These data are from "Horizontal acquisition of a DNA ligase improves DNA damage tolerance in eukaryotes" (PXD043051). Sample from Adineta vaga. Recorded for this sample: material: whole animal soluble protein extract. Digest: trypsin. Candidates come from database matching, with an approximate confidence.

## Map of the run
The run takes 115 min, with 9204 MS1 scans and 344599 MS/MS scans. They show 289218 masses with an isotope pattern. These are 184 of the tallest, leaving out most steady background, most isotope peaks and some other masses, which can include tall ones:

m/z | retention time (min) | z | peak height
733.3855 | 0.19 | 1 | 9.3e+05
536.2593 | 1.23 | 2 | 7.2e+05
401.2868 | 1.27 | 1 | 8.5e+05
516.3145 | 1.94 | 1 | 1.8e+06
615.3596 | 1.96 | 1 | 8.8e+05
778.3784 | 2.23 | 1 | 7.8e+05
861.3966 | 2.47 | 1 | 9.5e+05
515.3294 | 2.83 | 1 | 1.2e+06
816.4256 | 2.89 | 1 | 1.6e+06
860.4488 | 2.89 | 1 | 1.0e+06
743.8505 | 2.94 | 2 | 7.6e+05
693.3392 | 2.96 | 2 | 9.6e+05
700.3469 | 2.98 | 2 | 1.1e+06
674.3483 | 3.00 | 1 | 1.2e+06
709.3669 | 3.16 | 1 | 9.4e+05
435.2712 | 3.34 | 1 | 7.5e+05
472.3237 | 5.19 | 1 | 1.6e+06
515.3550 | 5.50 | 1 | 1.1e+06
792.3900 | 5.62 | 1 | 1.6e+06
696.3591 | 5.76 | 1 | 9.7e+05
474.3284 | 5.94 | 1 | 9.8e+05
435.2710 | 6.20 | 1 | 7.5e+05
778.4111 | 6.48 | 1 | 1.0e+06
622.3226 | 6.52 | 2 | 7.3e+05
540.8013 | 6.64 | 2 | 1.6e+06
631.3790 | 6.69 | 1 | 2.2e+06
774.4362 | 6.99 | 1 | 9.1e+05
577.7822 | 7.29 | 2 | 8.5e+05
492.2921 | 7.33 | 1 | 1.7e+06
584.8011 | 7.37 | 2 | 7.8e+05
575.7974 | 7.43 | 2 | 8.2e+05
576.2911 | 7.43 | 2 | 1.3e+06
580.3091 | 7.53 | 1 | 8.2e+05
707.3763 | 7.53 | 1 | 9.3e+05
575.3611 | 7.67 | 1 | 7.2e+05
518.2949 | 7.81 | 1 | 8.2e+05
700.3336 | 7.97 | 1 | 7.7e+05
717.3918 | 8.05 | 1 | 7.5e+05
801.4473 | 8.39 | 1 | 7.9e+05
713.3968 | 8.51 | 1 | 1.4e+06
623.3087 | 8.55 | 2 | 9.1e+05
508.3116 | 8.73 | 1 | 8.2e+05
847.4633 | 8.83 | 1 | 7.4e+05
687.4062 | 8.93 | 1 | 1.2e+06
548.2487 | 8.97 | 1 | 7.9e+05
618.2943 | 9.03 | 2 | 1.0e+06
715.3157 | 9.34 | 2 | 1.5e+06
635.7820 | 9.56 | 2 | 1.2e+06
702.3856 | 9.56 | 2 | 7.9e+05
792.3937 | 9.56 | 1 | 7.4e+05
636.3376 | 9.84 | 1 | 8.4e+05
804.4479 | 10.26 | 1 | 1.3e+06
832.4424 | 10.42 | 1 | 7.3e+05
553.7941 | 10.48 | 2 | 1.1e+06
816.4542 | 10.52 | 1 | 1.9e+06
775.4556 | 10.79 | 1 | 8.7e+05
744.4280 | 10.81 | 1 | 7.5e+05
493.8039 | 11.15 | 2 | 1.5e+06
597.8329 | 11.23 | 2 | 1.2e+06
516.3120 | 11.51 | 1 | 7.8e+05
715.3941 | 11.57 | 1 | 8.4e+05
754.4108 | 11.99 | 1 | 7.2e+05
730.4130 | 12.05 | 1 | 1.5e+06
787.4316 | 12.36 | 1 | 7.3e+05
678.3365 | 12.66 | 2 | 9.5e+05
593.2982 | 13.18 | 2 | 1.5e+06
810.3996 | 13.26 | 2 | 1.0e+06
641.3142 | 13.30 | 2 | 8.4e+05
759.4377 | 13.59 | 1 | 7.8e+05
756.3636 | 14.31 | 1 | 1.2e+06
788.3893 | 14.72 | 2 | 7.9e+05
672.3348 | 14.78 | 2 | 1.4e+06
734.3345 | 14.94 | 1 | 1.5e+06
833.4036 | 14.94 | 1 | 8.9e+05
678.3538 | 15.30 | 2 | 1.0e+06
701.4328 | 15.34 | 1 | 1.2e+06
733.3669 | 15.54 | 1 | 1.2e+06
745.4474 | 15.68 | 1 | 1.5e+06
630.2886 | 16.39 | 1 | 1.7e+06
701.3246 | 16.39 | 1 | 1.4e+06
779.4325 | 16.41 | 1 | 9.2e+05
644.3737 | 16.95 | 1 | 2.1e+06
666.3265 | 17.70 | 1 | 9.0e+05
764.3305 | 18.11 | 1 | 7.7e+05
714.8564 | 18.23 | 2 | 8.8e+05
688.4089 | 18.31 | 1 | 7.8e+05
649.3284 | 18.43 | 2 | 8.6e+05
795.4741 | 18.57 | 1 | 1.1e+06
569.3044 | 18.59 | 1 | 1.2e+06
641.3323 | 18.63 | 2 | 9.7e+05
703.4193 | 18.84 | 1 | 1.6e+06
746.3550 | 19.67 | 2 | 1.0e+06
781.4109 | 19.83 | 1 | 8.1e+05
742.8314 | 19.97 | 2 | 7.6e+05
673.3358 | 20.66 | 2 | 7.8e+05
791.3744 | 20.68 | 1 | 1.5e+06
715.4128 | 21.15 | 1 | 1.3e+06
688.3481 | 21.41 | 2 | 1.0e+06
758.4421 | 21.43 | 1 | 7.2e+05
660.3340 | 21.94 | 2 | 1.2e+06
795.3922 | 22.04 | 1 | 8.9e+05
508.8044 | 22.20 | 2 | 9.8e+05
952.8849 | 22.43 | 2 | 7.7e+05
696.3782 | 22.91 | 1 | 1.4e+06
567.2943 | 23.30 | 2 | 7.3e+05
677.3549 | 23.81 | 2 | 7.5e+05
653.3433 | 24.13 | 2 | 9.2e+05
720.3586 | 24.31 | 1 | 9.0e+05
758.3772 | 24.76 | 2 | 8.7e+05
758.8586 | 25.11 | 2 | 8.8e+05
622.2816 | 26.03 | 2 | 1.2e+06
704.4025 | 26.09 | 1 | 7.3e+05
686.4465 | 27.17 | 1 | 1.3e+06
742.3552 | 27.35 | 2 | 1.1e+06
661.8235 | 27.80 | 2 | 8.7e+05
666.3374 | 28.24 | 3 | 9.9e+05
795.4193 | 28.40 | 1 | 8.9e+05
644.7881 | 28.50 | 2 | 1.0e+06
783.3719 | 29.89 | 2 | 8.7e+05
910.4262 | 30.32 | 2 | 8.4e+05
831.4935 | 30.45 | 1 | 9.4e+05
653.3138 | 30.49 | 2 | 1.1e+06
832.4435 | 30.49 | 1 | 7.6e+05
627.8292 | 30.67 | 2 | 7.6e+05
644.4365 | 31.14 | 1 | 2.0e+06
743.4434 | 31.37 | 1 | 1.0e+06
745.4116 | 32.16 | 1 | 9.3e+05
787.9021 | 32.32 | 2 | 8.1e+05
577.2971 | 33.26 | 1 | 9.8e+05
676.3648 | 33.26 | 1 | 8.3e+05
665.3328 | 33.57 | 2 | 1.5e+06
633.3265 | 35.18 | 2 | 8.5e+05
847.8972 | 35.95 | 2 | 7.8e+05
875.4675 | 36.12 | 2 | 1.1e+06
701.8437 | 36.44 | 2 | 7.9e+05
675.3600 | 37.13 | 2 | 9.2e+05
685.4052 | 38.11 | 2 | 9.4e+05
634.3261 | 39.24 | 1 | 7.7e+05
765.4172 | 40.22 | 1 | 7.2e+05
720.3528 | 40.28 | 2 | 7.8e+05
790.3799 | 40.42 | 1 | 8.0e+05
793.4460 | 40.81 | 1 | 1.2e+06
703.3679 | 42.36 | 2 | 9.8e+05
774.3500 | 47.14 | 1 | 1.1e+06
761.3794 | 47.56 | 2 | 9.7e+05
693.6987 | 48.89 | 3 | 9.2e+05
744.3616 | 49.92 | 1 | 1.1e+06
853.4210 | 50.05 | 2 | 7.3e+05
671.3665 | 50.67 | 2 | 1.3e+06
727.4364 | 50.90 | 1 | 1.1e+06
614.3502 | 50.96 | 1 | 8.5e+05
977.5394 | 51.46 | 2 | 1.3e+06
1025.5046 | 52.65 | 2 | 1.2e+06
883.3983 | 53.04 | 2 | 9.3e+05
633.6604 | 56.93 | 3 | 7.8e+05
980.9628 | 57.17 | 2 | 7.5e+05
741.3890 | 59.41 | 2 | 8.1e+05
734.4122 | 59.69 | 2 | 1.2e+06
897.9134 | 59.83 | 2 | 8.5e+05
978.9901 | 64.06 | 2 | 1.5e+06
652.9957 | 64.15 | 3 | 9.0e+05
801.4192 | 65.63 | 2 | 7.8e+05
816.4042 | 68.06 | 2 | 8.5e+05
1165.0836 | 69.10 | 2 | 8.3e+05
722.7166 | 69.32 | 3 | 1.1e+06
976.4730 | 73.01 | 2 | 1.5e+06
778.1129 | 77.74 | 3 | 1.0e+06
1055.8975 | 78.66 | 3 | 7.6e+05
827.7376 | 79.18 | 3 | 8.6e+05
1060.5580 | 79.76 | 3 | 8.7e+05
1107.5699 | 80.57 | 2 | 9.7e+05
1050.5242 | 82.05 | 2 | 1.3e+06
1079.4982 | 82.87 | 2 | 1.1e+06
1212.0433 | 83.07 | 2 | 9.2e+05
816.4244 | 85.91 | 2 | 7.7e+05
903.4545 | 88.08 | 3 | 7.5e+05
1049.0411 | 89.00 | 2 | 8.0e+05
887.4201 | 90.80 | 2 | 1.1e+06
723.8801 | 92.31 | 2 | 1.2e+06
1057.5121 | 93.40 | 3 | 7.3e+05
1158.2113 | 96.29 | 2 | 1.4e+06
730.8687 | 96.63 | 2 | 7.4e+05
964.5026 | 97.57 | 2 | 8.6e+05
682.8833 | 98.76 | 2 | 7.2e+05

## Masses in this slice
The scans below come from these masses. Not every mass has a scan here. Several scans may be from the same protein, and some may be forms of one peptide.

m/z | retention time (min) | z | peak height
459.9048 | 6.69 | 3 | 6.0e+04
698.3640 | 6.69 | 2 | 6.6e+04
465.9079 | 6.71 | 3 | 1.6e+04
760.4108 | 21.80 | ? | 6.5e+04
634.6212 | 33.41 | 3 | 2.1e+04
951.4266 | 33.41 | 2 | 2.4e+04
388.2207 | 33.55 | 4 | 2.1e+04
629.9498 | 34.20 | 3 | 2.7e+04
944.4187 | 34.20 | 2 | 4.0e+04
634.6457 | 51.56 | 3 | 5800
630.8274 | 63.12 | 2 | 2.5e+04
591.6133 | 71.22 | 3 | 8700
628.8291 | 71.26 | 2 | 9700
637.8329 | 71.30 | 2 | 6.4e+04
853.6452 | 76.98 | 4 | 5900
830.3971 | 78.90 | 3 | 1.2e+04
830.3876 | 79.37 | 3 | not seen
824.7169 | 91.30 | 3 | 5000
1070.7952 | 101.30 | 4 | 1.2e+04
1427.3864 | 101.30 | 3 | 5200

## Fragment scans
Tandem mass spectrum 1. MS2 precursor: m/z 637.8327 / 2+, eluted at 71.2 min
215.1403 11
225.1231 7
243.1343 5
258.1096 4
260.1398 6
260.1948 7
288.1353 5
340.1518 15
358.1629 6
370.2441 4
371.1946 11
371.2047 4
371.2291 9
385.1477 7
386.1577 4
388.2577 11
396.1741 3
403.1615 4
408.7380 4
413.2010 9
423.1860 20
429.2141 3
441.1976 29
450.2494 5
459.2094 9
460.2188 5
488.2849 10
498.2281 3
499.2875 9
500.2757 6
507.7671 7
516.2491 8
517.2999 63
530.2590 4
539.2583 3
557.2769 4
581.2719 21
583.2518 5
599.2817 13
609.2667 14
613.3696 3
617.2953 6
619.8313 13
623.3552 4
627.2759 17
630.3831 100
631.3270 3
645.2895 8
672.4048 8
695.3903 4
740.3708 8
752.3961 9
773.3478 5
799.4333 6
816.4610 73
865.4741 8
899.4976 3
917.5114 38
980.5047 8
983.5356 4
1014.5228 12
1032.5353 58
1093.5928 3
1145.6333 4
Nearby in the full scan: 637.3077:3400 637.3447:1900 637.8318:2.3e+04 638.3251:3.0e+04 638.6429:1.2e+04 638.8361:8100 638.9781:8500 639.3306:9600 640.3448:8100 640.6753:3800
Hits:
#1 ELDTWIEQLK | secure
Protein: Serine/threonine-protein phosphatase (KXQ929_LOCUS20181, A0A819EMN9, Adineta steineri)
Fragment ions: a2 (215.1403), b2-H2O (225.1231), b2 (243.1343), int(EQ) (258.1096), int(TW-CO) (260.1398), y2 (260.1948), int(TW) (288.1353), b3-H2O (340.1518), b3 (358.1629), y3-H2O (370.2441), int(IEQ) (371.1946), y3-NH3 (371.2291), y3 (388.2577), int(DTW) (403.1615), y6 2+ (408.7380), int(WIE) (429.2141), b4-H2O (441.1976), y7-H2O 2+ (450.2494), b4 (459.2094), y4-H2O (499.2875), y4-NH3 (500.2757), y8-H2O 2+ (507.7671), int(LDTW) (516.2491), y4 (517.2999), int(TWIE) (530.2590), int(WIEQ) (557.2769), a5 (617.2953), b5-H2O (627.2759), y5 (630.3831), b5 (645.2895), b6-H2O (740.3708), y6-NH3 (799.4333), y6 (816.4610), y7-H2O (899.4976), y7 (917.5114), y8-H2O (1014.5228), y8 (1032.5353), y9 (1145.6333)

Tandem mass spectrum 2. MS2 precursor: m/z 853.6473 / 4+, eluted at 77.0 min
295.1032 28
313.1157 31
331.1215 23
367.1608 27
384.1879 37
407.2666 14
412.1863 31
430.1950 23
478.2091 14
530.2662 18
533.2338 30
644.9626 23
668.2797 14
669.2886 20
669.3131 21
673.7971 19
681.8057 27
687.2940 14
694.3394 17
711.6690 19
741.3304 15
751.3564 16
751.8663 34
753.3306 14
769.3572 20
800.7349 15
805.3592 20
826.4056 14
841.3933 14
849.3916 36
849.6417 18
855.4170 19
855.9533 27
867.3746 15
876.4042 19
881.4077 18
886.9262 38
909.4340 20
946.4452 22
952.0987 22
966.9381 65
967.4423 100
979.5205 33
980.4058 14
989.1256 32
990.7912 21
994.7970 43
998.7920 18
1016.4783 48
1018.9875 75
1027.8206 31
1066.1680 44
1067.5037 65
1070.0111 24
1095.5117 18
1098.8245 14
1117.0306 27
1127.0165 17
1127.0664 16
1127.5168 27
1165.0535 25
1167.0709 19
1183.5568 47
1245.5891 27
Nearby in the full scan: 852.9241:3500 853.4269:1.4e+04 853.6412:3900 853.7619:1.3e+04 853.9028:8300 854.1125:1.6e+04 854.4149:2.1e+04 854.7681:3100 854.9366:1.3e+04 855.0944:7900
Hits:
#1 ESNVQEVHC[Carbamidomethyl]PVTVC[Carbamidomethyl]GDVHGQFHDLMELFK | probable
Protein: a variant or close relative of Serine/threonine-protein phosphatase (KXQ929_LOCUS20181, A0A819EMN9, Adineta steineri)
Fragment ions: b3-H2O (313.1157), b3 (331.1215), y3 (407.2666), b4-H2O (412.1863), b4 (430.1950), b9-H2O 2+ (533.2338), y16 3+ (644.9626), b6-H2O (669.2886), b12-H2O 2+ (681.8057), b6 (687.2940), y18 3+ (711.6690), y12 2+ (751.3564), precursor-NH3 4+ (849.3916), precursor-NH3 4+ M+1 (849.6417), y15 2+ (886.9262), y24 3+ (952.0987), y16 2+ (966.9381), y16 2+ M+1 (967.4423), y25 3+ (994.7970), y17 2+ (1016.4783), y26 3+ (1027.8206), y20 2+ (1165.0535)

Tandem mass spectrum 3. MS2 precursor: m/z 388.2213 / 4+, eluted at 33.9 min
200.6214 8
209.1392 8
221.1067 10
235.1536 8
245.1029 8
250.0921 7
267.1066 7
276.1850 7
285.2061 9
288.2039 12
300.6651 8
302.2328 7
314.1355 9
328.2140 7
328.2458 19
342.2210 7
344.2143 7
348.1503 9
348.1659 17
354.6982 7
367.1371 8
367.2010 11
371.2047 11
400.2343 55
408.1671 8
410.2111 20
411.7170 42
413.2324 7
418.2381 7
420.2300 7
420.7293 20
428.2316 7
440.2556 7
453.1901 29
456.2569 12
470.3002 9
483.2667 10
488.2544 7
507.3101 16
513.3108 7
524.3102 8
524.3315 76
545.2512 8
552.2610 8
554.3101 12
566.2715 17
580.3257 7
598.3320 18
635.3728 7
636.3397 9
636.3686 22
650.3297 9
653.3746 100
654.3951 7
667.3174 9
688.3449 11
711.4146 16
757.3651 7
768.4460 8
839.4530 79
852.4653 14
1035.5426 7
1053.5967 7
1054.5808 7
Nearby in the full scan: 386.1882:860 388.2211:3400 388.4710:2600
Hits:
#1 RKDPTLWEHVLR | favoured
Fragment ions: b3 2+ (200.6214), b2 (285.2061), y2 (288.2039), int(DPT) (314.1355), b3 (400.2343), y6-NH3 2+ (411.7170), y6 2+ (420.2300), int(WEH) (453.1901), y4-NH3 (507.3101), y4 (524.3315), int(WEHV) (552.2610), int(LWEH) (566.2715), b5-H2O (580.3257), b5 (598.3320), y5-H2O (635.3728), y5-NH3 (636.3397), y5 (653.3746), b6 (711.4146), y6 (839.4530), y8 (1053.5967)

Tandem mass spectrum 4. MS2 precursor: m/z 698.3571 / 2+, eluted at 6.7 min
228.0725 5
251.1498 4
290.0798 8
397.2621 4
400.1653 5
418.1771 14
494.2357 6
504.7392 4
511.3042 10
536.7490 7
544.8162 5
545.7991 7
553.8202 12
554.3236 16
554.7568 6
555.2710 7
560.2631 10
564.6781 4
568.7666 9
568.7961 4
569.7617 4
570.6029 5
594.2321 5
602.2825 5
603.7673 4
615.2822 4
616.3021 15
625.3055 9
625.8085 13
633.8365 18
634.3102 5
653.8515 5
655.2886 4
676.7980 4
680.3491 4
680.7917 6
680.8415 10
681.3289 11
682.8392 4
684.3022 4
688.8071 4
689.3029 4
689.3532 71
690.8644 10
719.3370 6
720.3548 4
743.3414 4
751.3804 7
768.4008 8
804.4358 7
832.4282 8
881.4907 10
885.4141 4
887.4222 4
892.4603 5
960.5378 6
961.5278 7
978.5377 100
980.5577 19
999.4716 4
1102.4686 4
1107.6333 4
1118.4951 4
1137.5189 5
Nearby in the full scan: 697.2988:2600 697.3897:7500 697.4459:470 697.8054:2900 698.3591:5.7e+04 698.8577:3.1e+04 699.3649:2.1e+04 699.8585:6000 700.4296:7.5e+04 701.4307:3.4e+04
Hits:
#1 EC[Carbamidomethyl]KPLQENHIK | secure
Protein: Serine/threonine-protein phosphatase (KXQ929_LOCUS20181, A0A819EMN9, Adineta steineri)
Fragment ions: int(HI) (251.1498), b2 (290.0798), y3 (397.2621), b3-H2O (400.1653), b3 (418.1771), int(ENHI) (494.2357), y4 (511.3042), y9-H2O 2+ (544.8162), y9 2+ (553.8202), y9 2+ M+1 (554.3236), b9 2+ (568.7666), b10-H2O 2+ (616.3021), b10 2+ (625.3055), b10 2+ M+1 (625.8085), y10 2+ (633.8365), precursor-H2O 2+ (689.3532), y6-NH3 (751.3804), y6 (768.4008), y7 (881.4907), b7 (885.4141), y8-H2O (960.5378), y8-NH3 (961.5278), y8 (978.5377), b8 (999.4716), b9-H2O (1118.4951)

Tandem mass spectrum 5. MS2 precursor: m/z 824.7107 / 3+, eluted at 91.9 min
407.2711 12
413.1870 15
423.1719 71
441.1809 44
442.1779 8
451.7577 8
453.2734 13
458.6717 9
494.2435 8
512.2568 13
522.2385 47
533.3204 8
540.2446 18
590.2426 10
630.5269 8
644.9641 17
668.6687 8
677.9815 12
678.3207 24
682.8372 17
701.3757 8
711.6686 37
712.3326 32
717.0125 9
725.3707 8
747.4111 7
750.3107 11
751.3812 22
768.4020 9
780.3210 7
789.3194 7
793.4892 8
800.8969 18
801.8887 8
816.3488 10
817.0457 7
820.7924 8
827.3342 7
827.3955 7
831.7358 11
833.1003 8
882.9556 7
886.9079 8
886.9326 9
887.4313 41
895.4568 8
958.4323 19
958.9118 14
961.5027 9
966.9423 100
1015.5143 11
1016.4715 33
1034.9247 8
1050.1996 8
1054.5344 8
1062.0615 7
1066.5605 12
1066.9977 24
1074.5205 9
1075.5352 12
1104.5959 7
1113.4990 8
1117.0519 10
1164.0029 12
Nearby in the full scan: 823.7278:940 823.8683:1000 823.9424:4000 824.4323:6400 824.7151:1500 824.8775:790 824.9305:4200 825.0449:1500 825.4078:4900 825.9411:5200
Hits:
#1 C[Pyro-carbamidomethyl]PVTVC[Carbamidomethyl]GDVHGQFHDLMELFK | uncertain
Protein: Serine/threonine-protein phosphatase (KXQ929_LOCUS20181, A0A819EMN9, Adineta steineri), if the peptide is right
Fragment ions: y3 (407.2711), a4 (413.1870), b4-H2O (423.1719), b4 (441.1809), a5 (512.2568), b5-H2O (522.2385), b5 (540.2446), y11 2+ (682.8372), y18 3+ (711.6686), y12 2+ (751.3812), b14-H2O 2+ (780.3210), b14 2+ (789.3194), y13 2+ (800.8969), y15 2+ (886.9326), y7 (895.4568), y16-NH3 2+ (958.4323), y16 2+ (966.9423), y17 2+ (1016.4715), y18 2+ (1066.9977)

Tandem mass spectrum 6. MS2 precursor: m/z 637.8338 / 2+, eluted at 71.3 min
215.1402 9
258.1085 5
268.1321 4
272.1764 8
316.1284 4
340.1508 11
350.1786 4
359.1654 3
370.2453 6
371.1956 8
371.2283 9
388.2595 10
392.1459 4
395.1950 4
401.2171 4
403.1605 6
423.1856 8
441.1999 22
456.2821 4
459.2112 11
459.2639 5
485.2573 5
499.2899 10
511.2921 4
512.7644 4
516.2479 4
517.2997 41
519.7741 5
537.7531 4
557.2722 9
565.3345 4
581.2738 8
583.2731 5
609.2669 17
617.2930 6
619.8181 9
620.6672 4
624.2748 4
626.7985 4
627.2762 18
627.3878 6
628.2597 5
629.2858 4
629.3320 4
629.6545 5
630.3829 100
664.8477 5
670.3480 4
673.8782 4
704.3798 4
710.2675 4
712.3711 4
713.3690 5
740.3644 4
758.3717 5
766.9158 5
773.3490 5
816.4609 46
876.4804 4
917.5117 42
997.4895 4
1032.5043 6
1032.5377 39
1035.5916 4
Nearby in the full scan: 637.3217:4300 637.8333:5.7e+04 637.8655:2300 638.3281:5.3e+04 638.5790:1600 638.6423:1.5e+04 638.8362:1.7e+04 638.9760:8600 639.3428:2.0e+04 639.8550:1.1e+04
Same precursor as scan 1 and at about the same time. The peaks in common include that scan's b4, y3, y4, y5, y6, y7 and y8.
Hits:
#1 ELDTWIEQLK | secure
Protein: Serine/threonine-protein phosphatase (KXQ929_LOCUS20181, A0A819EMN9, Adineta steineri)
Fragment ions: a2 (215.1402), int(EQ) (258.1085), b3-H2O (340.1508), y3-H2O (370.2453), int(IEQ) (371.1956), y3-NH3 (371.2283), y3 (388.2595), int(TWI) (401.2171), int(DTW) (403.1605), b4-H2O (441.1999), b4 (459.2112), y7 2+ (459.2639), y4-H2O (499.2899), int(LDTW) (516.2479), y4 (517.2997), int(WIEQ) (557.2722), b5-H2O (627.2762), precursor-NH3 2+ (629.3320), y5 (630.3829), b6-H2O (740.3644), b6 (758.3717), y6 (816.4609), y7 (917.5117), y8 (1032.5377)

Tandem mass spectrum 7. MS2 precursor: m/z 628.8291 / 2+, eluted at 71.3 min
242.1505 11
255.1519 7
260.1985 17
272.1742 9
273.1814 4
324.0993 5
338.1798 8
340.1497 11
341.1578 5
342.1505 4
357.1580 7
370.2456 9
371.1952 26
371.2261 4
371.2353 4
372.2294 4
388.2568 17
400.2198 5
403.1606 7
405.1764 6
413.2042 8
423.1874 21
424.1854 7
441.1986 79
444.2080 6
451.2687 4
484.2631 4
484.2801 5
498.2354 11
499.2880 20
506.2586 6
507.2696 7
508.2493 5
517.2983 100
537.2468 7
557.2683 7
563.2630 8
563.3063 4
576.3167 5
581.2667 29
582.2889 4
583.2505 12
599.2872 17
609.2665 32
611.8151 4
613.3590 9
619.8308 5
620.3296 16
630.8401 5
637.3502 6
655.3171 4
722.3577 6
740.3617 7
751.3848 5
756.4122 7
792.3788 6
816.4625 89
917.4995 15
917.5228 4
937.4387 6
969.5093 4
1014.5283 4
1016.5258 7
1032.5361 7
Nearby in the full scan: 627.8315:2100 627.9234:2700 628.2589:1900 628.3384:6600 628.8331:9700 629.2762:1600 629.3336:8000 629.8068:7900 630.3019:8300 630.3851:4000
Against scan 1, the neutral mass is about 18.01 Da lighter. Shared peaks include scan 1's y2, y3, y4, y6 and y8. Moved by the same mass: that scan's b3 to 340.1497, b4 to 441.1986.
Hits:
#1 [Glu->pyro-Glu]-ELDTWIEQLK | favoured
Protein: Serine/threonine-protein phosphatase (KXQ929_LOCUS20181, A0A819EMN9, Adineta steineri), if the peptide is right
Fragment ions: int(QL) (242.1505), y2 (260.1985), b3 (340.1497), y3-H2O (370.2456), int(IEQ) (371.1952), y3-NH3 (371.2261), y3 (388.2568), y6-NH3 2+ (400.2198), int(DTW) (403.1606), a4 (413.2042), b4-H2O (423.1874), b4 (441.1986), int(IEQL) (484.2801), y4-H2O (499.2880), y4 (517.2983), int(WIEQ) (557.2683), b5-H2O (609.2665), y5-NH3 (613.3590), precursor-H2O 2+ (619.8308), b6-H2O (722.3577), b6 (740.3617), y6 (816.4625), y8-H2O (1014.5283), y8 (1032.5361)

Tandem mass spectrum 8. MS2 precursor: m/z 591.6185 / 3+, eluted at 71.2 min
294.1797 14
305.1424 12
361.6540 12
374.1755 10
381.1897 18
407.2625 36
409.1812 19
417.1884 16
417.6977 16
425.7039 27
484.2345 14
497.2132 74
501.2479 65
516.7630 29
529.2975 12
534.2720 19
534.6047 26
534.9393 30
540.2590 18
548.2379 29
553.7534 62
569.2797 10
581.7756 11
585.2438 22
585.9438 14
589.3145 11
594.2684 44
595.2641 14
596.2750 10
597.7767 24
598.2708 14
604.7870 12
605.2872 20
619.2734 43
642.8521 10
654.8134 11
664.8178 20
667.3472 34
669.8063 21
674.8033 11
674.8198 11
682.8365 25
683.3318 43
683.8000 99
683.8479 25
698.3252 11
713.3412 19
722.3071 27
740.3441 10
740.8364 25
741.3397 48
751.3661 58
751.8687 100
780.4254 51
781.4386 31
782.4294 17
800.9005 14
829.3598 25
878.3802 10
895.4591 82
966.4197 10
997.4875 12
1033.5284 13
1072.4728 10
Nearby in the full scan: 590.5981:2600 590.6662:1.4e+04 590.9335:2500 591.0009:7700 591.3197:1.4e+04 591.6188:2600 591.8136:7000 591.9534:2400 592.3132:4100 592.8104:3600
Hits:
#1 GDVHGQFHDLMELFK | secure
Protein: Serine/threonine-protein phosphatase (KXQ929_LOCUS20181, A0A819EMN9, Adineta steineri)
Fragment ions: y2 (294.1797), int(LME) (374.1755), a4 (381.1897), y3 (407.2625), b4 (409.1812), b9 2+ (497.2132), y12 3+ (501.2479), y8 2+ (516.7630), y13 3+ (534.2720), y13 3+ M+1 (534.6047), y13 3+ M+2 (534.9393), b10 2+ (553.7534), y9-NH3 2+ (581.7756), precursor-NH3 3+ (585.9438), b6 (594.2684), b11 2+ (619.2734), y5 (667.3472), b12-H2O 2+ (674.8033), y11 2+ (682.8365), b12 2+ (683.8000), a7 (713.3412), b13 2+ (740.3441), b7 (741.3397), y12 2+ (751.3661), y12 2+ M+1 (751.8687), y6 (780.4254), y13 2+ (800.9005), b8 (878.3802), y7 (895.4591)

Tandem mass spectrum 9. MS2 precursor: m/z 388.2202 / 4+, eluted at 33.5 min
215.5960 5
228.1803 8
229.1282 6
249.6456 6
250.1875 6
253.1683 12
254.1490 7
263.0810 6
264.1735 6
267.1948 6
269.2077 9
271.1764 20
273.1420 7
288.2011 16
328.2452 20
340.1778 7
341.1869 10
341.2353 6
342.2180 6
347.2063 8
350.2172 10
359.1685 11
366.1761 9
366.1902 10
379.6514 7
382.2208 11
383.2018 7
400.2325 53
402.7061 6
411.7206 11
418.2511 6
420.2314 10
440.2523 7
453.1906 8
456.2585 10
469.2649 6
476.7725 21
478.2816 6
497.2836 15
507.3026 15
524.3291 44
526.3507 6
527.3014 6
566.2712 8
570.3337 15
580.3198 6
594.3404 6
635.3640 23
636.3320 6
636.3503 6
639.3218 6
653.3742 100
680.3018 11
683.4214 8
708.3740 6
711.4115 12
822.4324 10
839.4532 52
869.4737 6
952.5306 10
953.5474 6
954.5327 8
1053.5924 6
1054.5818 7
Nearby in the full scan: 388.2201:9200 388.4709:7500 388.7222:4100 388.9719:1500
Hits:
#1 RKDPTLWEHVLR | favoured
Fragment ions: b2-H2O (267.1948), y2-NH3 (271.1764), y2 (288.2011), b6-H2O 2+ (347.2063), int(HVL) (350.2172), int(EHV) (366.1761), b3-H2O (382.2208), b3-NH3 (383.2018), b3 (400.2325), y6-NH3 2+ (411.7206), y6 2+ (420.2314), b7-H2O 2+ (440.2523), int(WEH) (453.1906), y7 2+ (476.7725), b4 (497.2836), y4-NH3 (507.3026), y4 (524.3291), y8 2+ (527.3014), int(LWEH) (566.2712), b5-H2O (580.3198), y5-H2O (635.3640), y5-NH3 (636.3503), y5 (653.3742), a6 (683.4214), b6 (711.4115), y6-NH3 (822.4324), y6 (839.4532), y7 (952.5306), y8 (1053.5924)

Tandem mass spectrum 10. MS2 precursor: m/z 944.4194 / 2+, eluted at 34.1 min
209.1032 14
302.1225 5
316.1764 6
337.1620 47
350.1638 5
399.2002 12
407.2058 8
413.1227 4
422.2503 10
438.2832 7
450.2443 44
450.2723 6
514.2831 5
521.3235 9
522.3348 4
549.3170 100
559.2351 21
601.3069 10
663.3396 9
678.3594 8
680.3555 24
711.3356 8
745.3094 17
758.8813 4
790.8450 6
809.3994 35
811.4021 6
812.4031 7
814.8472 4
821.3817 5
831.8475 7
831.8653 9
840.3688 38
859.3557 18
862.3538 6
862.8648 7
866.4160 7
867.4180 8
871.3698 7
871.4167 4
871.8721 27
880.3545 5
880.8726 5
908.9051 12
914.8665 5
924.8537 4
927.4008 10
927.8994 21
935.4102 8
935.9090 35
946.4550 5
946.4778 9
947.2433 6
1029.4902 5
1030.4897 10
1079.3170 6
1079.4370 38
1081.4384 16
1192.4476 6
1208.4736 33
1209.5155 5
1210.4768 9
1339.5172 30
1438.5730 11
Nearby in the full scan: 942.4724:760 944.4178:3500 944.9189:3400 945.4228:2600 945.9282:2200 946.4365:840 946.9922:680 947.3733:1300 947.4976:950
Hits:
#1 AHQLVMEGYNWC[Carbamidomethyl]HDK | secure
Protein: a variant or close relative of Serine/threonine-protein phosphatase (KXQ929_LOCUS20181, A0A819EMN9, Adineta steineri)
Fragment ions: b2 (209.1032), b3 (337.1620), y3 (399.2002), int(C[Carbamidomethyl]HD) (413.1227), a4 (422.2503), b4 (450.2443), a5 (521.3235), b5 (549.3170), y4 (559.2351), b6-NH3 (663.3396), b6 (680.3555), y5 (745.3094), b7 (809.3994), y13-NH3 2+ (831.8475), y13 2+ (840.3688), y6 (859.3557), b14-H2O 2+ (862.3538), b14-NH3 2+ (862.8648), b8 (866.4160), b14 2+ (871.3698), y14 2+ (908.9051), precursor-H2O 2+ (935.4102), precursor-NH3 2+ (935.9090), b9 (1029.4902), y8 (1079.4370), y9 (1208.4736), y10 (1339.5172), y11 (1438.5730)

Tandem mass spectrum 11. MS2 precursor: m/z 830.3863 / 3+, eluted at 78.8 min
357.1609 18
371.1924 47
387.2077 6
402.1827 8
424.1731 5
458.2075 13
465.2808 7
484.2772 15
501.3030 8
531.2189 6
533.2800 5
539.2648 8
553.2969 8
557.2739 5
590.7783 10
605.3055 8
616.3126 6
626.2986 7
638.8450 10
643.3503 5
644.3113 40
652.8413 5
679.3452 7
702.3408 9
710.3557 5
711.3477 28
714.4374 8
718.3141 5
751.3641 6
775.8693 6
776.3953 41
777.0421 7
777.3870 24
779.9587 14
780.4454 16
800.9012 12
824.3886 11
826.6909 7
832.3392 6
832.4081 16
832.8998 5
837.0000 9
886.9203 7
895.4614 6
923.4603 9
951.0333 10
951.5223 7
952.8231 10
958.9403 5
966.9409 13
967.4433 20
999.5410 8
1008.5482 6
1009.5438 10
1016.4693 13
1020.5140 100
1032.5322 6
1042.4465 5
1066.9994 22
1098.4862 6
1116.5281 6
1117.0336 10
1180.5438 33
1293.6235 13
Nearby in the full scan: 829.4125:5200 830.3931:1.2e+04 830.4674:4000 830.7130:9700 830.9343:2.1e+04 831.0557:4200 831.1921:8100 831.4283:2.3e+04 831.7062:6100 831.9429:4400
Relative to scan 8, this peptide measures about 716.30 Da heavier. Recurring here: that scan's y7, y12 2+ and y13 2+. Shifted by that mass, divided by the ion's charge: that scan's b13 2+ to 1098.4862 (b19 2+ here).
Hits:
#1 C[Carbamidomethyl]PVTVC[Carbamidomethyl]GDVHGQFHDLMELFK | secure
Protein: Serine/threonine-protein phosphatase (KXQ929_LOCUS20181, A0A819EMN9, Adineta steineri)
Fragment ions: b3 (357.1609), b4 (458.2075), b5-H2O (539.2648), b5 (557.2739), y12 2+ (751.3641), y20 3+ (777.0421), y6 (780.4454), y13 2+ (800.9012), precursor-H2O 3+ (824.3886), y15 2+ (886.9203), y7 (895.4614), y16 2+ (966.9409), y16 2+ M+1 (967.4433), y17 2+ (1016.4693), y8 (1032.5322), y18 2+ (1066.9994), b19 2+ (1098.4862), y19 2+ (1116.5281), y19 2+ M+1 (1117.0336)

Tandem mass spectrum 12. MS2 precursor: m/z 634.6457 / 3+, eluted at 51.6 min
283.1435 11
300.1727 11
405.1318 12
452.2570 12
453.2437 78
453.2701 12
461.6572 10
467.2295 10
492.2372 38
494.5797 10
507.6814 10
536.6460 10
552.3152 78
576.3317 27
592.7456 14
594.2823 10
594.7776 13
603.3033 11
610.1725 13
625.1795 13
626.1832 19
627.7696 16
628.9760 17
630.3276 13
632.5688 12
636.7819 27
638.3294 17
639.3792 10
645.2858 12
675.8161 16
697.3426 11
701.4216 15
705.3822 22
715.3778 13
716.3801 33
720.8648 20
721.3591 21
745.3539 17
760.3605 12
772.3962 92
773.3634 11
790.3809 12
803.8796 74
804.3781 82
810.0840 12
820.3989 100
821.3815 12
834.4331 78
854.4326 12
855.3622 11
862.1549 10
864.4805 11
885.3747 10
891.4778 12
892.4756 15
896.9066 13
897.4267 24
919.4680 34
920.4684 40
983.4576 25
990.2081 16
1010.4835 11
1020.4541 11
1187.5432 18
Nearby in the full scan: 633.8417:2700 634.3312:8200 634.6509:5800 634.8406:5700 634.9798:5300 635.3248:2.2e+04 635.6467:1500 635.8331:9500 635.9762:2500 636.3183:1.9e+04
Hits:
#1 QIT[Dehydrated]QVYGFYDEC[Carbamidomethyl]LRK | favoured
Protein: Serine/threonine-protein phosphatase (KXQ929_LOCUS20181, A0A819EMN9, Adineta steineri), if the peptide is right
Fragment ions: b4 (453.2437), int(VYGF) (467.2295), y7 2+ (492.2372), b5 (552.3152), y4 (576.3317), y9 2+ (594.2823), precursor-NH3 3+ (628.9760), y10 2+ (675.8161), y5 (705.3822), b6 (715.3778), b7 (772.3962), y6 (820.3989), a8 (891.4778), b8 (919.4680), b8 M+1 (920.4684), y7 (983.4576), y9 (1187.5432)

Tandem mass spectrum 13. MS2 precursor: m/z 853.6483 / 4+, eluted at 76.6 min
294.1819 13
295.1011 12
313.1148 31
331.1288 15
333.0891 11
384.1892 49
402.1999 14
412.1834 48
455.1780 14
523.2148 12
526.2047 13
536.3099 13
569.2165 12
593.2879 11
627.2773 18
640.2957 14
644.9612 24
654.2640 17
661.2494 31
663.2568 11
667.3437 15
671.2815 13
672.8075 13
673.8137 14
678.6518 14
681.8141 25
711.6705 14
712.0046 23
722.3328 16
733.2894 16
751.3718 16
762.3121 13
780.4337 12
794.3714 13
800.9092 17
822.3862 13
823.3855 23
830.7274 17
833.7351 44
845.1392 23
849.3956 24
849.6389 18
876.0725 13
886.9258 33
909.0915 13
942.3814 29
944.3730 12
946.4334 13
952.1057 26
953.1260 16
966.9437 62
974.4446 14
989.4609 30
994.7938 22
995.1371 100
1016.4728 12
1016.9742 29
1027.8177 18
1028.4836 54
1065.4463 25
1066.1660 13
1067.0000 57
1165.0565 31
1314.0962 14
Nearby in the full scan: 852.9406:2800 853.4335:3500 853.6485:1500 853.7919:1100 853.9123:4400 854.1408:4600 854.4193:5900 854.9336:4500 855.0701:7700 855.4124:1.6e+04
The same precursor as scan 2 and at about the same time. Shared peaks include that scan's y16 2+, y16 3+, y17 2+, y18 3+, y20 2+, y24 3+, y25 3+ and y26 3+.
Hits:
#1 ESNVQEVHC[Carbamidomethyl]PVTVC[Carbamidomethyl]GDVHGQFHDLMELFK | secure
Protein: a variant or close relative of Serine/threonine-protein phosphatase (KXQ929_LOCUS20181, A0A819EMN9, Adineta steineri)
Fragment ions: y2 (294.1819), b3-H2O (313.1148), b3 (331.1288), int(C[Carbamidomethyl]GD) (333.0891), b4-H2O (412.1834), int(EVHC[Carbamidomethyl]) (526.2047), y4 (536.3099), b11 2+ (640.2957), y16 3+ (644.9612), y5 (667.3437), b12-H2O 2+ (681.8141), y18 3+ (711.6705), y18 3+ M+1 (712.0046), y12 2+ (751.3718), y6 (780.4337), y13 2+ (800.9092), precursor-NH3 4+ (849.3956), precursor-NH3 4+ M+1 (849.6389), y22 3+ (876.0725), y15 2+ (886.9258), y23 3+ (909.0915), y24 3+ (952.1057), y16 2+ (966.9437), y25 3+ (994.7938), y17 2+ (1016.4728), y17 2+ M+1 (1016.9742), y26 3+ (1027.8177), b9-H2O (1065.4463), y18 2+ (1067.0000), y20 2+ (1165.0565)

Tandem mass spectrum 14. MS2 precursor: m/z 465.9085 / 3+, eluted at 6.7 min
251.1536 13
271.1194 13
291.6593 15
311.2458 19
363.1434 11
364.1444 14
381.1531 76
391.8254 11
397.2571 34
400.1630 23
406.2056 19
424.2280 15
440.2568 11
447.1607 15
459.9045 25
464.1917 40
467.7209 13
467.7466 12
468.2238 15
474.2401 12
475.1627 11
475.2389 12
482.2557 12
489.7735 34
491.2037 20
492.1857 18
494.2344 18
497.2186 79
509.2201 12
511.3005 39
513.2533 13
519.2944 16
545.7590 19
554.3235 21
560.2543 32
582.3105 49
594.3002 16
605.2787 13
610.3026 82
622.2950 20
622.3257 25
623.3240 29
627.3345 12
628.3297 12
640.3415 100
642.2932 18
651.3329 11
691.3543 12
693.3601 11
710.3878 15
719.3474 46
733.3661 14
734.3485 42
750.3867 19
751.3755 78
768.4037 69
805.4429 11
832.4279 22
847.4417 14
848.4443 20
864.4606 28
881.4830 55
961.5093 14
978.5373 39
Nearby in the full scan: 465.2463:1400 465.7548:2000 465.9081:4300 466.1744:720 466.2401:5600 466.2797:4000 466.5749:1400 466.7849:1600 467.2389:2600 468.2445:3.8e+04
Same neutral mass as scan 4, in a different charge state and at about the same time. The peaks in common include that scan's y3, y4, y6, y7 and y8.
Hits:
#1 EC[Carbamidomethyl]KPLQENHIK | secure
Protein: Serine/threonine-protein phosphatase (KXQ929_LOCUS20181, A0A819EMN9, Adineta steineri)
Fragment ions: int(ENH-H2O) (363.1434), int(ENH) (381.1531), y3 (397.2571), b3-H2O (400.1630), precursor-H2O 3+ (459.9045), y8 2+ (489.7735), int(ENHI) (494.2344), b4-H2O (497.2186), y4 (511.3005), b9-NH3 2+ (560.2543), b5-H2O (610.3026), y5-H2O (622.3257), y5-NH3 (623.3240), y5 (640.3415), int(PLQENH) (719.3474), y6-H2O (750.3867), y6-NH3 (751.3755), y6 (768.4037), y7-NH3 (864.4606), y7 (881.4830), y8-NH3 (961.5093), y8 (978.5373)

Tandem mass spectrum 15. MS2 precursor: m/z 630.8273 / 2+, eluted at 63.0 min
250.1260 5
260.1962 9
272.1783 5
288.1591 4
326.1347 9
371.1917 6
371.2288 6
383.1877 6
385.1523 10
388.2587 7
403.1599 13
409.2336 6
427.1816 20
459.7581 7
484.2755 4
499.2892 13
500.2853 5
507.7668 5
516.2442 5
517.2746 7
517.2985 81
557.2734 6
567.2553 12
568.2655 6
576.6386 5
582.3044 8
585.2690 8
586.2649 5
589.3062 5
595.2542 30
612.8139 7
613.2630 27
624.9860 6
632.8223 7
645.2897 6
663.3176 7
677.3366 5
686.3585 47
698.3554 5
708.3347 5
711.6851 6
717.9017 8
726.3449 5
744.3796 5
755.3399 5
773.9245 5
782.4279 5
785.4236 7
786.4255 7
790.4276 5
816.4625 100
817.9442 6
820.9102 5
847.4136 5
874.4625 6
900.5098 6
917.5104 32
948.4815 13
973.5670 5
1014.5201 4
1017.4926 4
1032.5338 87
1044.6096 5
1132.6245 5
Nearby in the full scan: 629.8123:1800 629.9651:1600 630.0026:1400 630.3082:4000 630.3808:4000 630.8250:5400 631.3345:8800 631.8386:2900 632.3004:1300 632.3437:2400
Hits:
#1 EVDTWIEQLK | secure
Protein: a variant or close relative of Serine/threonine-protein phosphatase (KXQ929_LOCUS20181, A0A819EMN9, Adineta steineri)
Fragment ions: y2 (260.1962), b3-H2O (326.1347), int(IEQ) (371.1917), y3-NH3 (371.2288), int(DTW-H2O) (385.1523), y3 (388.2587), int(DTW) (403.1599), b4-H2O (427.1816), int(IEQL) (484.2755), y4-H2O (499.2892), y8-H2O 2+ (507.7668), int(DTWI) (516.2442), y4 (517.2985), int(WIEQ) (557.2734), b5-H2O (613.2630), b6-H2O (726.3449), y6 (816.4625), y7 (917.5104), y8-H2O (1014.5201), y8 (1032.5338)

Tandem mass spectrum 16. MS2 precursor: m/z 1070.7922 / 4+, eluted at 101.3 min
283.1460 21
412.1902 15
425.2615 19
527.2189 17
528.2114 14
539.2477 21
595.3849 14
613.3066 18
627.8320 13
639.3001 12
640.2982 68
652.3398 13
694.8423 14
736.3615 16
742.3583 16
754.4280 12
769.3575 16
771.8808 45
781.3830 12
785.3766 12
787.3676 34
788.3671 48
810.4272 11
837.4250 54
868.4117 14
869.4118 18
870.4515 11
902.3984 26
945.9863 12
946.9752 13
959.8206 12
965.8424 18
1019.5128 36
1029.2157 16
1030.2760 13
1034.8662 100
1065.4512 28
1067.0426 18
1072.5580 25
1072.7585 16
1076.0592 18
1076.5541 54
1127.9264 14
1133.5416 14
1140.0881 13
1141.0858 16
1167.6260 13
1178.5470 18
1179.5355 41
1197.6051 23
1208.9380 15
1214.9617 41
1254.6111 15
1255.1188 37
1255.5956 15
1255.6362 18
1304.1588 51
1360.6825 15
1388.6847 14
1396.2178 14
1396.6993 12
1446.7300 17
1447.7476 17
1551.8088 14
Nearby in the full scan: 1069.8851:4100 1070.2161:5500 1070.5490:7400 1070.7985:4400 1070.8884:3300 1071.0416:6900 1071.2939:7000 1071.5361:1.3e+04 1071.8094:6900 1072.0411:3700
Hits:
#1 YFTDLFDYLPLTAIVDNQIFC[Carbamidomethyl]LHGGLSPSIDTLDHIR | secure
Protein: Serine/threonine-protein phosphatase (KXQ929_LOCUS20181, A0A819EMN9, Adineta steineri)
Fragment ions: a2 (283.1460), b3 (412.1902), y3 (425.2615), b4 (527.2189), int(LFDY) (539.2477), int(PLTAIV) (595.3849), b5 (640.2982), y6 (754.4280), b6-H2O (769.3575), b6 (787.3676), b7 (902.3984), y17 2+ (945.9863), y18 2+ (1019.5128), y28 3+ (1034.8662), b8 (1065.4512), y19-H2O 2+ (1067.0426), y29 3+ (1072.5580), y19 2+ (1076.0592), y20 2+ (1140.0881), b9 (1178.5470), y22 2+ (1254.6111), y22 2+ M+1 (1255.1188), y23 2+ (1304.1588), y24 2+ (1360.6825), b11 (1388.6847), y25 2+ (1396.2178), y26 2+ (1446.7300), y28 2+ (1551.8088)

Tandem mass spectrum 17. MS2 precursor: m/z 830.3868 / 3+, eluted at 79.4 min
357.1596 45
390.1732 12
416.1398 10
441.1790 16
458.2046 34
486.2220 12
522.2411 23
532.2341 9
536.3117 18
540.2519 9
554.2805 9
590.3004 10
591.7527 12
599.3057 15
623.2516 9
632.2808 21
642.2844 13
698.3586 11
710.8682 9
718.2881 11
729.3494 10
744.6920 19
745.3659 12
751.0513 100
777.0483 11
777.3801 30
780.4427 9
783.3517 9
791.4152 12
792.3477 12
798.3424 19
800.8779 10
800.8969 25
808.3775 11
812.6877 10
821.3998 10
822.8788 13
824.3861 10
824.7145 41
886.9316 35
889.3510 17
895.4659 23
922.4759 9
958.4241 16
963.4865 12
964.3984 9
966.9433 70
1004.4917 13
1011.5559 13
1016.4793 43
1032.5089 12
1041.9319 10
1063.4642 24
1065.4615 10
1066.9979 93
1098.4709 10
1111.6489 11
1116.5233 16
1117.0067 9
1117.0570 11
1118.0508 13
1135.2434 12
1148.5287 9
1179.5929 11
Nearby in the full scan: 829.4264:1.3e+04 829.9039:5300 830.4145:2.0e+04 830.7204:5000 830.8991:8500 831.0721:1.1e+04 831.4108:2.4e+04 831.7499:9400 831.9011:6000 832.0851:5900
Same precursor as scan 11. Recurring here: scan 11's y7, y8, y13 2+, y15 2+, y16 2+, y17 2+, y18 2+ and y19 2+.
Hits:
#1 C[Carbamidomethyl]PVTVC[Carbamidomethyl]GDVHGQFHDLMELFK | secure
Protein: Serine/threonine-protein phosphatase (KXQ929_LOCUS20181, A0A819EMN9, Adineta steineri)
Fragment ions: b3 (357.1596), b4 (458.2046), y4 (536.3117), y9 2+ (590.3004), b11 2+ (591.7527), y19 3+ (744.6920), y6 (780.4427), y13 2+ (800.8969), precursor-H2O 3+ (824.3861), precursor-NH3 3+ (824.7145), y15 2+ (886.9316), b8 (889.3510), y7 (895.4659), y16-NH3 2+ (958.4241), y16 2+ (966.9433), y17 2+ (1016.4793), y8 (1032.5089), b18 2+ (1041.9319), y18 2+ (1066.9979), b19 2+ (1098.4709), y19 2+ (1116.5233), y9 (1179.5929)

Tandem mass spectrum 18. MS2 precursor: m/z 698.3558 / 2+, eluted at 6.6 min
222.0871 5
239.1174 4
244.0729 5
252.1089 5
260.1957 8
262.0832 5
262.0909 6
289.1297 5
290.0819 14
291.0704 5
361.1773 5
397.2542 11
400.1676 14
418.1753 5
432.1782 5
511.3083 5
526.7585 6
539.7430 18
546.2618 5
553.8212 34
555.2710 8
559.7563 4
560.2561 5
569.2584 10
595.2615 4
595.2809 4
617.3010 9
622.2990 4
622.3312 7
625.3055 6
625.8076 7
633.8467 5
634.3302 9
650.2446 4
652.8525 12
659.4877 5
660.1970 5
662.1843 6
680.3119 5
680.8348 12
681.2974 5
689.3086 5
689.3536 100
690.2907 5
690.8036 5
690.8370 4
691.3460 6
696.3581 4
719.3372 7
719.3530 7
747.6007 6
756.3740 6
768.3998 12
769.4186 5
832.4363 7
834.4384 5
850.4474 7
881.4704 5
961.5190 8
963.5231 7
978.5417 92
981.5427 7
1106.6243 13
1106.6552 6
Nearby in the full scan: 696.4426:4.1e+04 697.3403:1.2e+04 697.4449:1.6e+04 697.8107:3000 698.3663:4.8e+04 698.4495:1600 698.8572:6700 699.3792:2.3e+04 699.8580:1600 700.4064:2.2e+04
The same precursor as scan 4 and at about the same time. Shared peaks include that scan's b10 2+, y3, y4, y6, y7, y8, y9 2+ and y10 2+.
Hits:
#1 EC[Carbamidomethyl]KPLQENHIK | secure
Protein: Serine/threonine-protein phosphatase (KXQ929_LOCUS20181, A0A819EMN9, Adineta steineri)
Fragment ions: int(NH) (252.1089), y2 (260.1957), a2 (262.0832), b2 (290.0819), y3 (397.2542), b3-H2O (400.1676), b3 (418.1753), y4 (511.3083), y9 2+ (553.8212), b9-H2O 2+ (559.7563), b9-NH3 2+ (560.2561), y5-H2O (622.3312), b10 2+ (625.3055), b10 2+ M+1 (625.8076), y10 2+ (633.8467), precursor-H2O 2+ (689.3536), int(PLQENH) (719.3530), b6 (756.3740), y6 (768.3998), y7 (881.4704), y8-NH3 (961.5190), y8 (978.5417), y9 (1106.6243)

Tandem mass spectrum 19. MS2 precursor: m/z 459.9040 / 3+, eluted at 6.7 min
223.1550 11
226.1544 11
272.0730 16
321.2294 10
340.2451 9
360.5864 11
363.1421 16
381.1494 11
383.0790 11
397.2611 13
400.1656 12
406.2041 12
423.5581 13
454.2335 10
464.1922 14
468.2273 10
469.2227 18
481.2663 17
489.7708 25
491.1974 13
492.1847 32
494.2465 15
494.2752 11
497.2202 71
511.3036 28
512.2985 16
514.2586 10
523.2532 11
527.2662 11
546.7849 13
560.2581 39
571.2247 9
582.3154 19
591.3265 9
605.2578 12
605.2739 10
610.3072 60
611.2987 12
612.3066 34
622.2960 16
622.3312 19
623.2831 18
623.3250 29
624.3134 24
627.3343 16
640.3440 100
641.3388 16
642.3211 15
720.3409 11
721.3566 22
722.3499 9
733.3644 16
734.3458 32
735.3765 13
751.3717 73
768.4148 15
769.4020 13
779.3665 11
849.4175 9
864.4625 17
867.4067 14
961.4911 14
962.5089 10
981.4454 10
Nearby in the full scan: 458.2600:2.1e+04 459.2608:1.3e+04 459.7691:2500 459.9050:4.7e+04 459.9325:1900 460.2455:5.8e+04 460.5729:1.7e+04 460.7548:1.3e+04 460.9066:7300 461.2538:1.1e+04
Against scan 18, the neutral mass is about 18.01 Da lighter. Recurring here: that scan's y3, y4 and y6. Moved by the same mass: that scan's b2 to 272.0730, b3 to 400.1656.
Hits:
#1 [Glu->pyro-Glu]-EC[Carbamidomethyl]KPLQENHIK | favoured
Protein: Serine/threonine-protein phosphatase (KXQ929_LOCUS20181, A0A819EMN9, Adineta steineri), if the peptide is right
Fragment ions: int(KP) (226.1544), b2 (272.0730), y3 (397.2611), b3 (400.1656), precursor-NH3 3+ (454.2335), a4 (469.2227), y8-NH3 2+ (481.2663), y8 2+ (489.7708), y4-NH3 (494.2752), b4 (497.2202), y4 (511.3036), b5 (610.3072), y5-H2O (622.3312), y5-NH3 (623.3250), y5 (640.3440), b6-H2O (720.3409), y6-NH3 (751.3717), y6 (768.4148), y7-NH3 (864.4625), b7 (867.4067), y8-NH3 (961.4911), b8 (981.4454)

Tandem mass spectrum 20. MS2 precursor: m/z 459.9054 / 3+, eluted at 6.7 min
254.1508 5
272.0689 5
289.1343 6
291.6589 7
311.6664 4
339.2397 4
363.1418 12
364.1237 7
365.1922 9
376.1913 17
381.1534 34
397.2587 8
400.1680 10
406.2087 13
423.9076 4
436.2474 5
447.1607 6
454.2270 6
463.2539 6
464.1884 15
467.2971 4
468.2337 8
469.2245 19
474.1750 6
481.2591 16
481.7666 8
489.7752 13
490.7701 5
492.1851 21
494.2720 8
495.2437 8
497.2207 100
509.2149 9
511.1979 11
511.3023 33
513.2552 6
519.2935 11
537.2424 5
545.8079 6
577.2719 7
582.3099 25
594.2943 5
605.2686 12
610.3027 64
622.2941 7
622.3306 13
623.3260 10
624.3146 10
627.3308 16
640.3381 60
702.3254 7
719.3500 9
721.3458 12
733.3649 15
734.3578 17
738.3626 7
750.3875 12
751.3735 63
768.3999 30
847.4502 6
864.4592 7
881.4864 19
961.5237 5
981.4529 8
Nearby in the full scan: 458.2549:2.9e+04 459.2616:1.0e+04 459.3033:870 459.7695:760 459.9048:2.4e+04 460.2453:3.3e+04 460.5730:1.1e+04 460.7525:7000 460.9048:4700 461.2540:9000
Relative to scan 18, this peptide measures about 18.00 Da lighter. Shared peaks include scan 18's y3, y4, y6 and y7. Shifted by that mass: scan 18's b3 to 400.1680, b6 to 738.3626.
Hits:
#1 [Glu->pyro-Glu]-EC[Carbamidomethyl]KPLQENHIK | favoured
Protein: Serine/threonine-protein phosphatase (KXQ929_LOCUS20181, A0A819EMN9, Adineta steineri), if the peptide is right
Fragment ions: b2 (272.0689), int(C[Carbamidomethyl]K) (289.1343), y5-H2O 2+ (311.6664), int(KPL) (339.2397), int(ENH-H2O) (363.1418), int(NHI) (365.1922), y6-NH3 2+ (376.1913), int(ENH) (381.1534), y3 (397.2587), b3 (400.1680), precursor-NH3 3+ (454.2270), int(KPLQ) (467.2971), a4 (469.2245), y8-NH3 2+ (481.2591), y8 2+ (489.7752), y4-NH3 (494.2720), b4 (497.2207), int(QENH) (509.2149), y4 (511.3023), a5 (582.3099), b5 (610.3027), y5-H2O (622.3306), y5-NH3 (623.3260), y5 (640.3381), int(PLQENH) (719.3500), b6-NH3 (721.3458), b6 (738.3626), y6-H2O (750.3875), y6-NH3 (751.3735), y6 (768.3999), y7-NH3 (864.4592), y7 (881.4864), y8-NH3 (961.5237), b8 (981.4529)

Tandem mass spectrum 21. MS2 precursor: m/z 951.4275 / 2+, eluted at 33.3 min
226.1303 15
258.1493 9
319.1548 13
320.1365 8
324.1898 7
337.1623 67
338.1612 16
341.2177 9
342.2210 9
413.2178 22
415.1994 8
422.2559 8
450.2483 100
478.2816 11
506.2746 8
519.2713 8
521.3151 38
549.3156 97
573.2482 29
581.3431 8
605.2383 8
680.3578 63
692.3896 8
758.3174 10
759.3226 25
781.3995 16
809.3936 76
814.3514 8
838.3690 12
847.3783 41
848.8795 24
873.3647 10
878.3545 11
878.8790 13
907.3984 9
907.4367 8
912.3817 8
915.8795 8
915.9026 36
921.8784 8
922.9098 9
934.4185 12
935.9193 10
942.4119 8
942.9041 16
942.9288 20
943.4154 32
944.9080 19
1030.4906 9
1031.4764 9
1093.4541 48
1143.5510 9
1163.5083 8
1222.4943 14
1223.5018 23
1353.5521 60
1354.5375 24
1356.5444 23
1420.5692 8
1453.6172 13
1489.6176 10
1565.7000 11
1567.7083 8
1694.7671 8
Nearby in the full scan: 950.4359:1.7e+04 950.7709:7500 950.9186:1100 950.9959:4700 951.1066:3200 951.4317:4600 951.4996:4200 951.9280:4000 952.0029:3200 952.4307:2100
Hits:
#1 AHQLVMEGYNWC[Carbamidomethyl]HEK | secure
Protein: a variant or close relative of Serine/threonine-protein phosphatase (KXQ929_LOCUS20181, A0A819EMN9, Adineta steineri)
Fragment ions: y2-H2O (258.1493), b3-H2O (319.1548), b3-NH3 (320.1365), b3 (337.1623), int(QLV) (341.2177), y3 (413.2178), b4 (450.2483), int(HQLV) (478.2816), b5 (549.3156), y4 (573.2482), b6 (680.3578), y5 (759.3226), a7 (781.3995), b7 (809.3936), y13-H2O 2+ (838.3690), y13 2+ (847.3783), y6 (873.3647), b14 2+ (878.3545), y14-NH3 2+ (907.3984), y14 2+ (915.9026), precursor-H2O 2+ (942.4119), precursor-NH3 2+ (942.9041), y8 (1093.4541), y9 (1222.4943), y10 (1353.5521), b12 (1489.6176), y12 (1565.7000)

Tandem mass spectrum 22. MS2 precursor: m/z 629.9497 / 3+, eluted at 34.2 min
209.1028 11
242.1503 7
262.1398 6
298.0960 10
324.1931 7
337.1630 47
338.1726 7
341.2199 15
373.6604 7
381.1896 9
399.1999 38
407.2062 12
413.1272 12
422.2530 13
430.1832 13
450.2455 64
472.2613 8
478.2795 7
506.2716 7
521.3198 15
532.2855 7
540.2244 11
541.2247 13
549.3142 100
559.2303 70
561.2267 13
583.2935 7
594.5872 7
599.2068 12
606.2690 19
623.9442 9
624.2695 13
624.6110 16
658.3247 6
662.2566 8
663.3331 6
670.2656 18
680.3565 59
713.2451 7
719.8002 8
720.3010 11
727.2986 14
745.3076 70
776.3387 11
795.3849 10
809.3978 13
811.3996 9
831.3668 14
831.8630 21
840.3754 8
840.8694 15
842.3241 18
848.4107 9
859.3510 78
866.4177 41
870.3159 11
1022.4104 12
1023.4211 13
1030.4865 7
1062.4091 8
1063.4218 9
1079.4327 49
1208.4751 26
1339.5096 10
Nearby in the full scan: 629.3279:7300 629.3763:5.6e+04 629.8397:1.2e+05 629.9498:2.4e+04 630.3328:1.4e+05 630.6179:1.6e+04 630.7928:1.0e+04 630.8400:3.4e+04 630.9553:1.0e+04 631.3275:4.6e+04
Same neutral mass as scan 10, at another charge and at about the same time. The peaks in common include scan 10's y3, y4, y5, y6, y8, y9, y10 and y13 2+.
Hits:
#1 AHQLVMEGYNWC[Carbamidomethyl]HDK | secure
Protein: a variant or close relative of Serine/threonine-protein phosphatase (KXQ929_LOCUS20181, A0A819EMN9, Adineta steineri)
Fragment ions: b2 (209.1028), int(QL) (242.1503), y2 (262.1398), int(C[Carbamidomethyl]H) (298.0960), b3 (337.1630), int(QLV) (341.2199), y3-H2O (381.1896), y3 (399.1999), int(C[Carbamidomethyl]HD) (413.1272), a4 (422.2530), y6 2+ (430.1832), b4 (450.2455), int(QLVM) (472.2613), int(HQLV) (478.2795), a5 (521.3198), b5-NH3 (532.2855), y8 2+ (540.2244), y4-H2O (541.2247), b5 (549.3142), y4 (559.2303), int(WC[Carbamidomethyl]HD) (599.2068), y14 3+ (606.2690), precursor-H2O 3+ (623.9442), precursor-NH3 3+ (624.2695), b6-NH3 (663.3331), y10 2+ (670.2656), b6 (680.3565), y11 2+ (719.8002), y11 2+ M+1 (720.3010), y5-H2O (727.2986), y5 (745.3076), y12 2+ (776.3387), b7 (809.3978), y13-H2O 2+ (831.3668), y13-NH3 2+ (831.8630), y13 2+ (840.3754), y6-NH3 (842.3241), b8-H2O (848.4107), y6 (859.3510), b8 (866.4177), y7 (1022.4104), y7 M+1 (1023.4211), y8-NH3 (1062.4091), y8-NH3 M+1 (1063.4218), y8 (1079.4327), y9 (1208.4751), y10 (1339.5096)

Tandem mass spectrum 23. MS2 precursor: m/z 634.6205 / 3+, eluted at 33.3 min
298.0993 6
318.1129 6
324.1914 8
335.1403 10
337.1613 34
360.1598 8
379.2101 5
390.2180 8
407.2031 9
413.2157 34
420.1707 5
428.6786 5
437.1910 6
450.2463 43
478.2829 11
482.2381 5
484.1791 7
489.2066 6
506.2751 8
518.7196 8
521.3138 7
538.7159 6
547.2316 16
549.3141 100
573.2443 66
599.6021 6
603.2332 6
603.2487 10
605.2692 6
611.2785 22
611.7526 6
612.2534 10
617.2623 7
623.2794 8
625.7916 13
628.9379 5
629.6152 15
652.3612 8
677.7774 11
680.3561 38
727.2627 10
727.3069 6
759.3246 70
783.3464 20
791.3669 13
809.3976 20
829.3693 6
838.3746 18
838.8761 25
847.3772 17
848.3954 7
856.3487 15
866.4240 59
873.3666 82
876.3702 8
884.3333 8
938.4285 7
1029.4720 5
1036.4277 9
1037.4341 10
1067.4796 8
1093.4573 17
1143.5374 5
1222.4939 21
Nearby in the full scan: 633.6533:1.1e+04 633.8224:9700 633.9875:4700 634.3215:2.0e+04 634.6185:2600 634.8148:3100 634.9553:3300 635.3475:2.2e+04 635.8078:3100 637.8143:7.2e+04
The same neutral mass as scan 21, in a different charge state and at about the same time. Shared peaks include scan 21's b7, y3, y4, y5, y6, y8, y9 and y13 2+.
Hits:
#1 AHQLVMEGYNWC[Carbamidomethyl]HEK | secure
Protein: a variant or close relative of Serine/threonine-protein phosphatase (KXQ929_LOCUS20181, A0A819EMN9, Adineta steineri)
Fragment ions: int(C[Carbamidomethyl]H) (298.0993), int(MEG) (318.1129), b3 (337.1613), int(VME) (360.1598), int(HQL) (379.2101), y3 (413.2157), y6-NH3 2+ (428.6786), y6 2+ (437.1910), b4 (450.2463), int(WC[Carbamidomethyl]H) (484.1791), y7 2+ (518.7196), y8-NH3 2+ (538.7159), y8 2+ (547.2316), b5 (549.3141), y4 (573.2443), y9-NH3 2+ (603.2332), y9 2+ (611.7526), precursor-NH3 3+ (628.9379), a6 (652.3612), b6 (680.3561), y5 (759.3246), y12 2+ (783.3464), b7 (809.3976), y13-H2O 2+ (838.3746), y13-H2O 2+ M+1 (838.8761), y13 2+ (847.3772), y6-NH3 (856.3487), b8 (866.4240), y6 (873.3666), b9 (1029.4720), y7 (1036.4277), y7 M+1 (1037.4341), y8 (1093.4573), b10 (1143.5374), y9 (1222.4939)

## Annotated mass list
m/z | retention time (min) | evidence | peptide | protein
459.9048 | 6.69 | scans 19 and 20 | [Glu->pyro-Glu]-EC[Carbamidomethyl]KPLQENHIK (uncertain) | Serine/threonine-protein phosphatase (A0A819EMN9), if the peptide is right
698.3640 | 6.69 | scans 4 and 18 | EC[Carbamidomethyl]KPLQENHIK | Serine/threonine-protein phosphatase (A0A819EMN9)
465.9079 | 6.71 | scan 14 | EC[Carbamidomethyl]KPLQENHIK | Serine/threonine-protein phosphatase (A0A819EMN9)
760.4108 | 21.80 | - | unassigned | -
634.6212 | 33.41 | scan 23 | AHQLVMEGYNWC[Carbamidomethyl]HEK | a variant or close relative of Serine/threonine-protein phosphatase (A0A819EMN9)
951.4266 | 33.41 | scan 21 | AHQLVMEGYNWC[Carbamidomethyl]HEK | a variant or close relative of Serine/threonine-protein phosphatase (A0A819EMN9)
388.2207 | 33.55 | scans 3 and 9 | RKDPTLWEHVLR (uncertain) | -
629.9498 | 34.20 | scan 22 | AHQLVMEGYNWC[Carbamidomethyl]HDK | a variant or close relative of Serine/threonine-protein phosphatase (A0A819EMN9)
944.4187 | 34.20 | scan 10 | AHQLVMEGYNWC[Carbamidomethyl]HDK | a variant or close relative of Serine/threonine-protein phosphatase (A0A819EMN9)
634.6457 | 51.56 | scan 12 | QIT[Dehydrated]QVYGFYDEC[Carbamidomethyl]LRK (uncertain) | Serine/threonine-protein phosphatase (A0A819EMN9), if the peptide is right
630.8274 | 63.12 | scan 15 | EVDTWIEQLK | a variant or close relative of Serine/threonine-protein phosphatase (A0A819EMN9)
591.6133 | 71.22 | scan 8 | GDVHGQFHDLMELFK | Serine/threonine-protein phosphatase (A0A819EMN9)
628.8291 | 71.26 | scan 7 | [Glu->pyro-Glu]-ELDTWIEQLK (uncertain) | Serine/threonine-protein phosphatase (A0A819EMN9), if the peptide is right
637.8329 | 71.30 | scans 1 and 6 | ELDTWIEQLK | Serine/threonine-protein phosphatase (A0A819EMN9)
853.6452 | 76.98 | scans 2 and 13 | ESNVQEVHC[Carbamidomethyl]PVTVC[Carbamidomethyl]GDVHGQFHDLMELFK | a variant or close relative of Serine/threonine-protein phosphatase (A0A819EMN9)
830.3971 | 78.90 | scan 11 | C[Carbamidomethyl]PVTVC[Carbamidomethyl]GDVHGQFHDLMELFK | Serine/threonine-protein phosphatase (A0A819EMN9)
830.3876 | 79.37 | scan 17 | C[Carbamidomethyl]PVTVC[Carbamidomethyl]GDVHGQFHDLMELFK | Serine/threonine-protein phosphatase (A0A819EMN9)
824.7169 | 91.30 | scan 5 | C[Pyro-carbamidomethyl]PVTVC[Carbamidomethyl]GDVHGQFHDLMELFK (only a guess) | Serine/threonine-protein phosphatase (A0A819EMN9), if the peptide is right
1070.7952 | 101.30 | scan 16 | YFTDLFDYLPLTAIVDNQIFC[Carbamidomethyl]LHGGLSPSIDTLDHIR | Serine/threonine-protein phosphatase (A0A819EMN9)
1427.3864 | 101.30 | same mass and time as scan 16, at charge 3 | YFTDLFDYLPLTAIVDNQIFC[Carbamidomethyl]LHGGLSPSIDTLDHIR | Serine/threonine-protein phosphatase (A0A819EMN9)

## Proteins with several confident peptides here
- Scans 1, 2, 4, 6, 8, 10, 11, 13, 14, 15, 16, 17, 18, 21, 22 and 23: 9 peptides of Serine/threonine-protein phosphatase (KXQ929_LOCUS20181, A0A819EMN9, Adineta steineri) or of its close relatives. Scans 5, 7, 12, 19 and 20 may belong here too.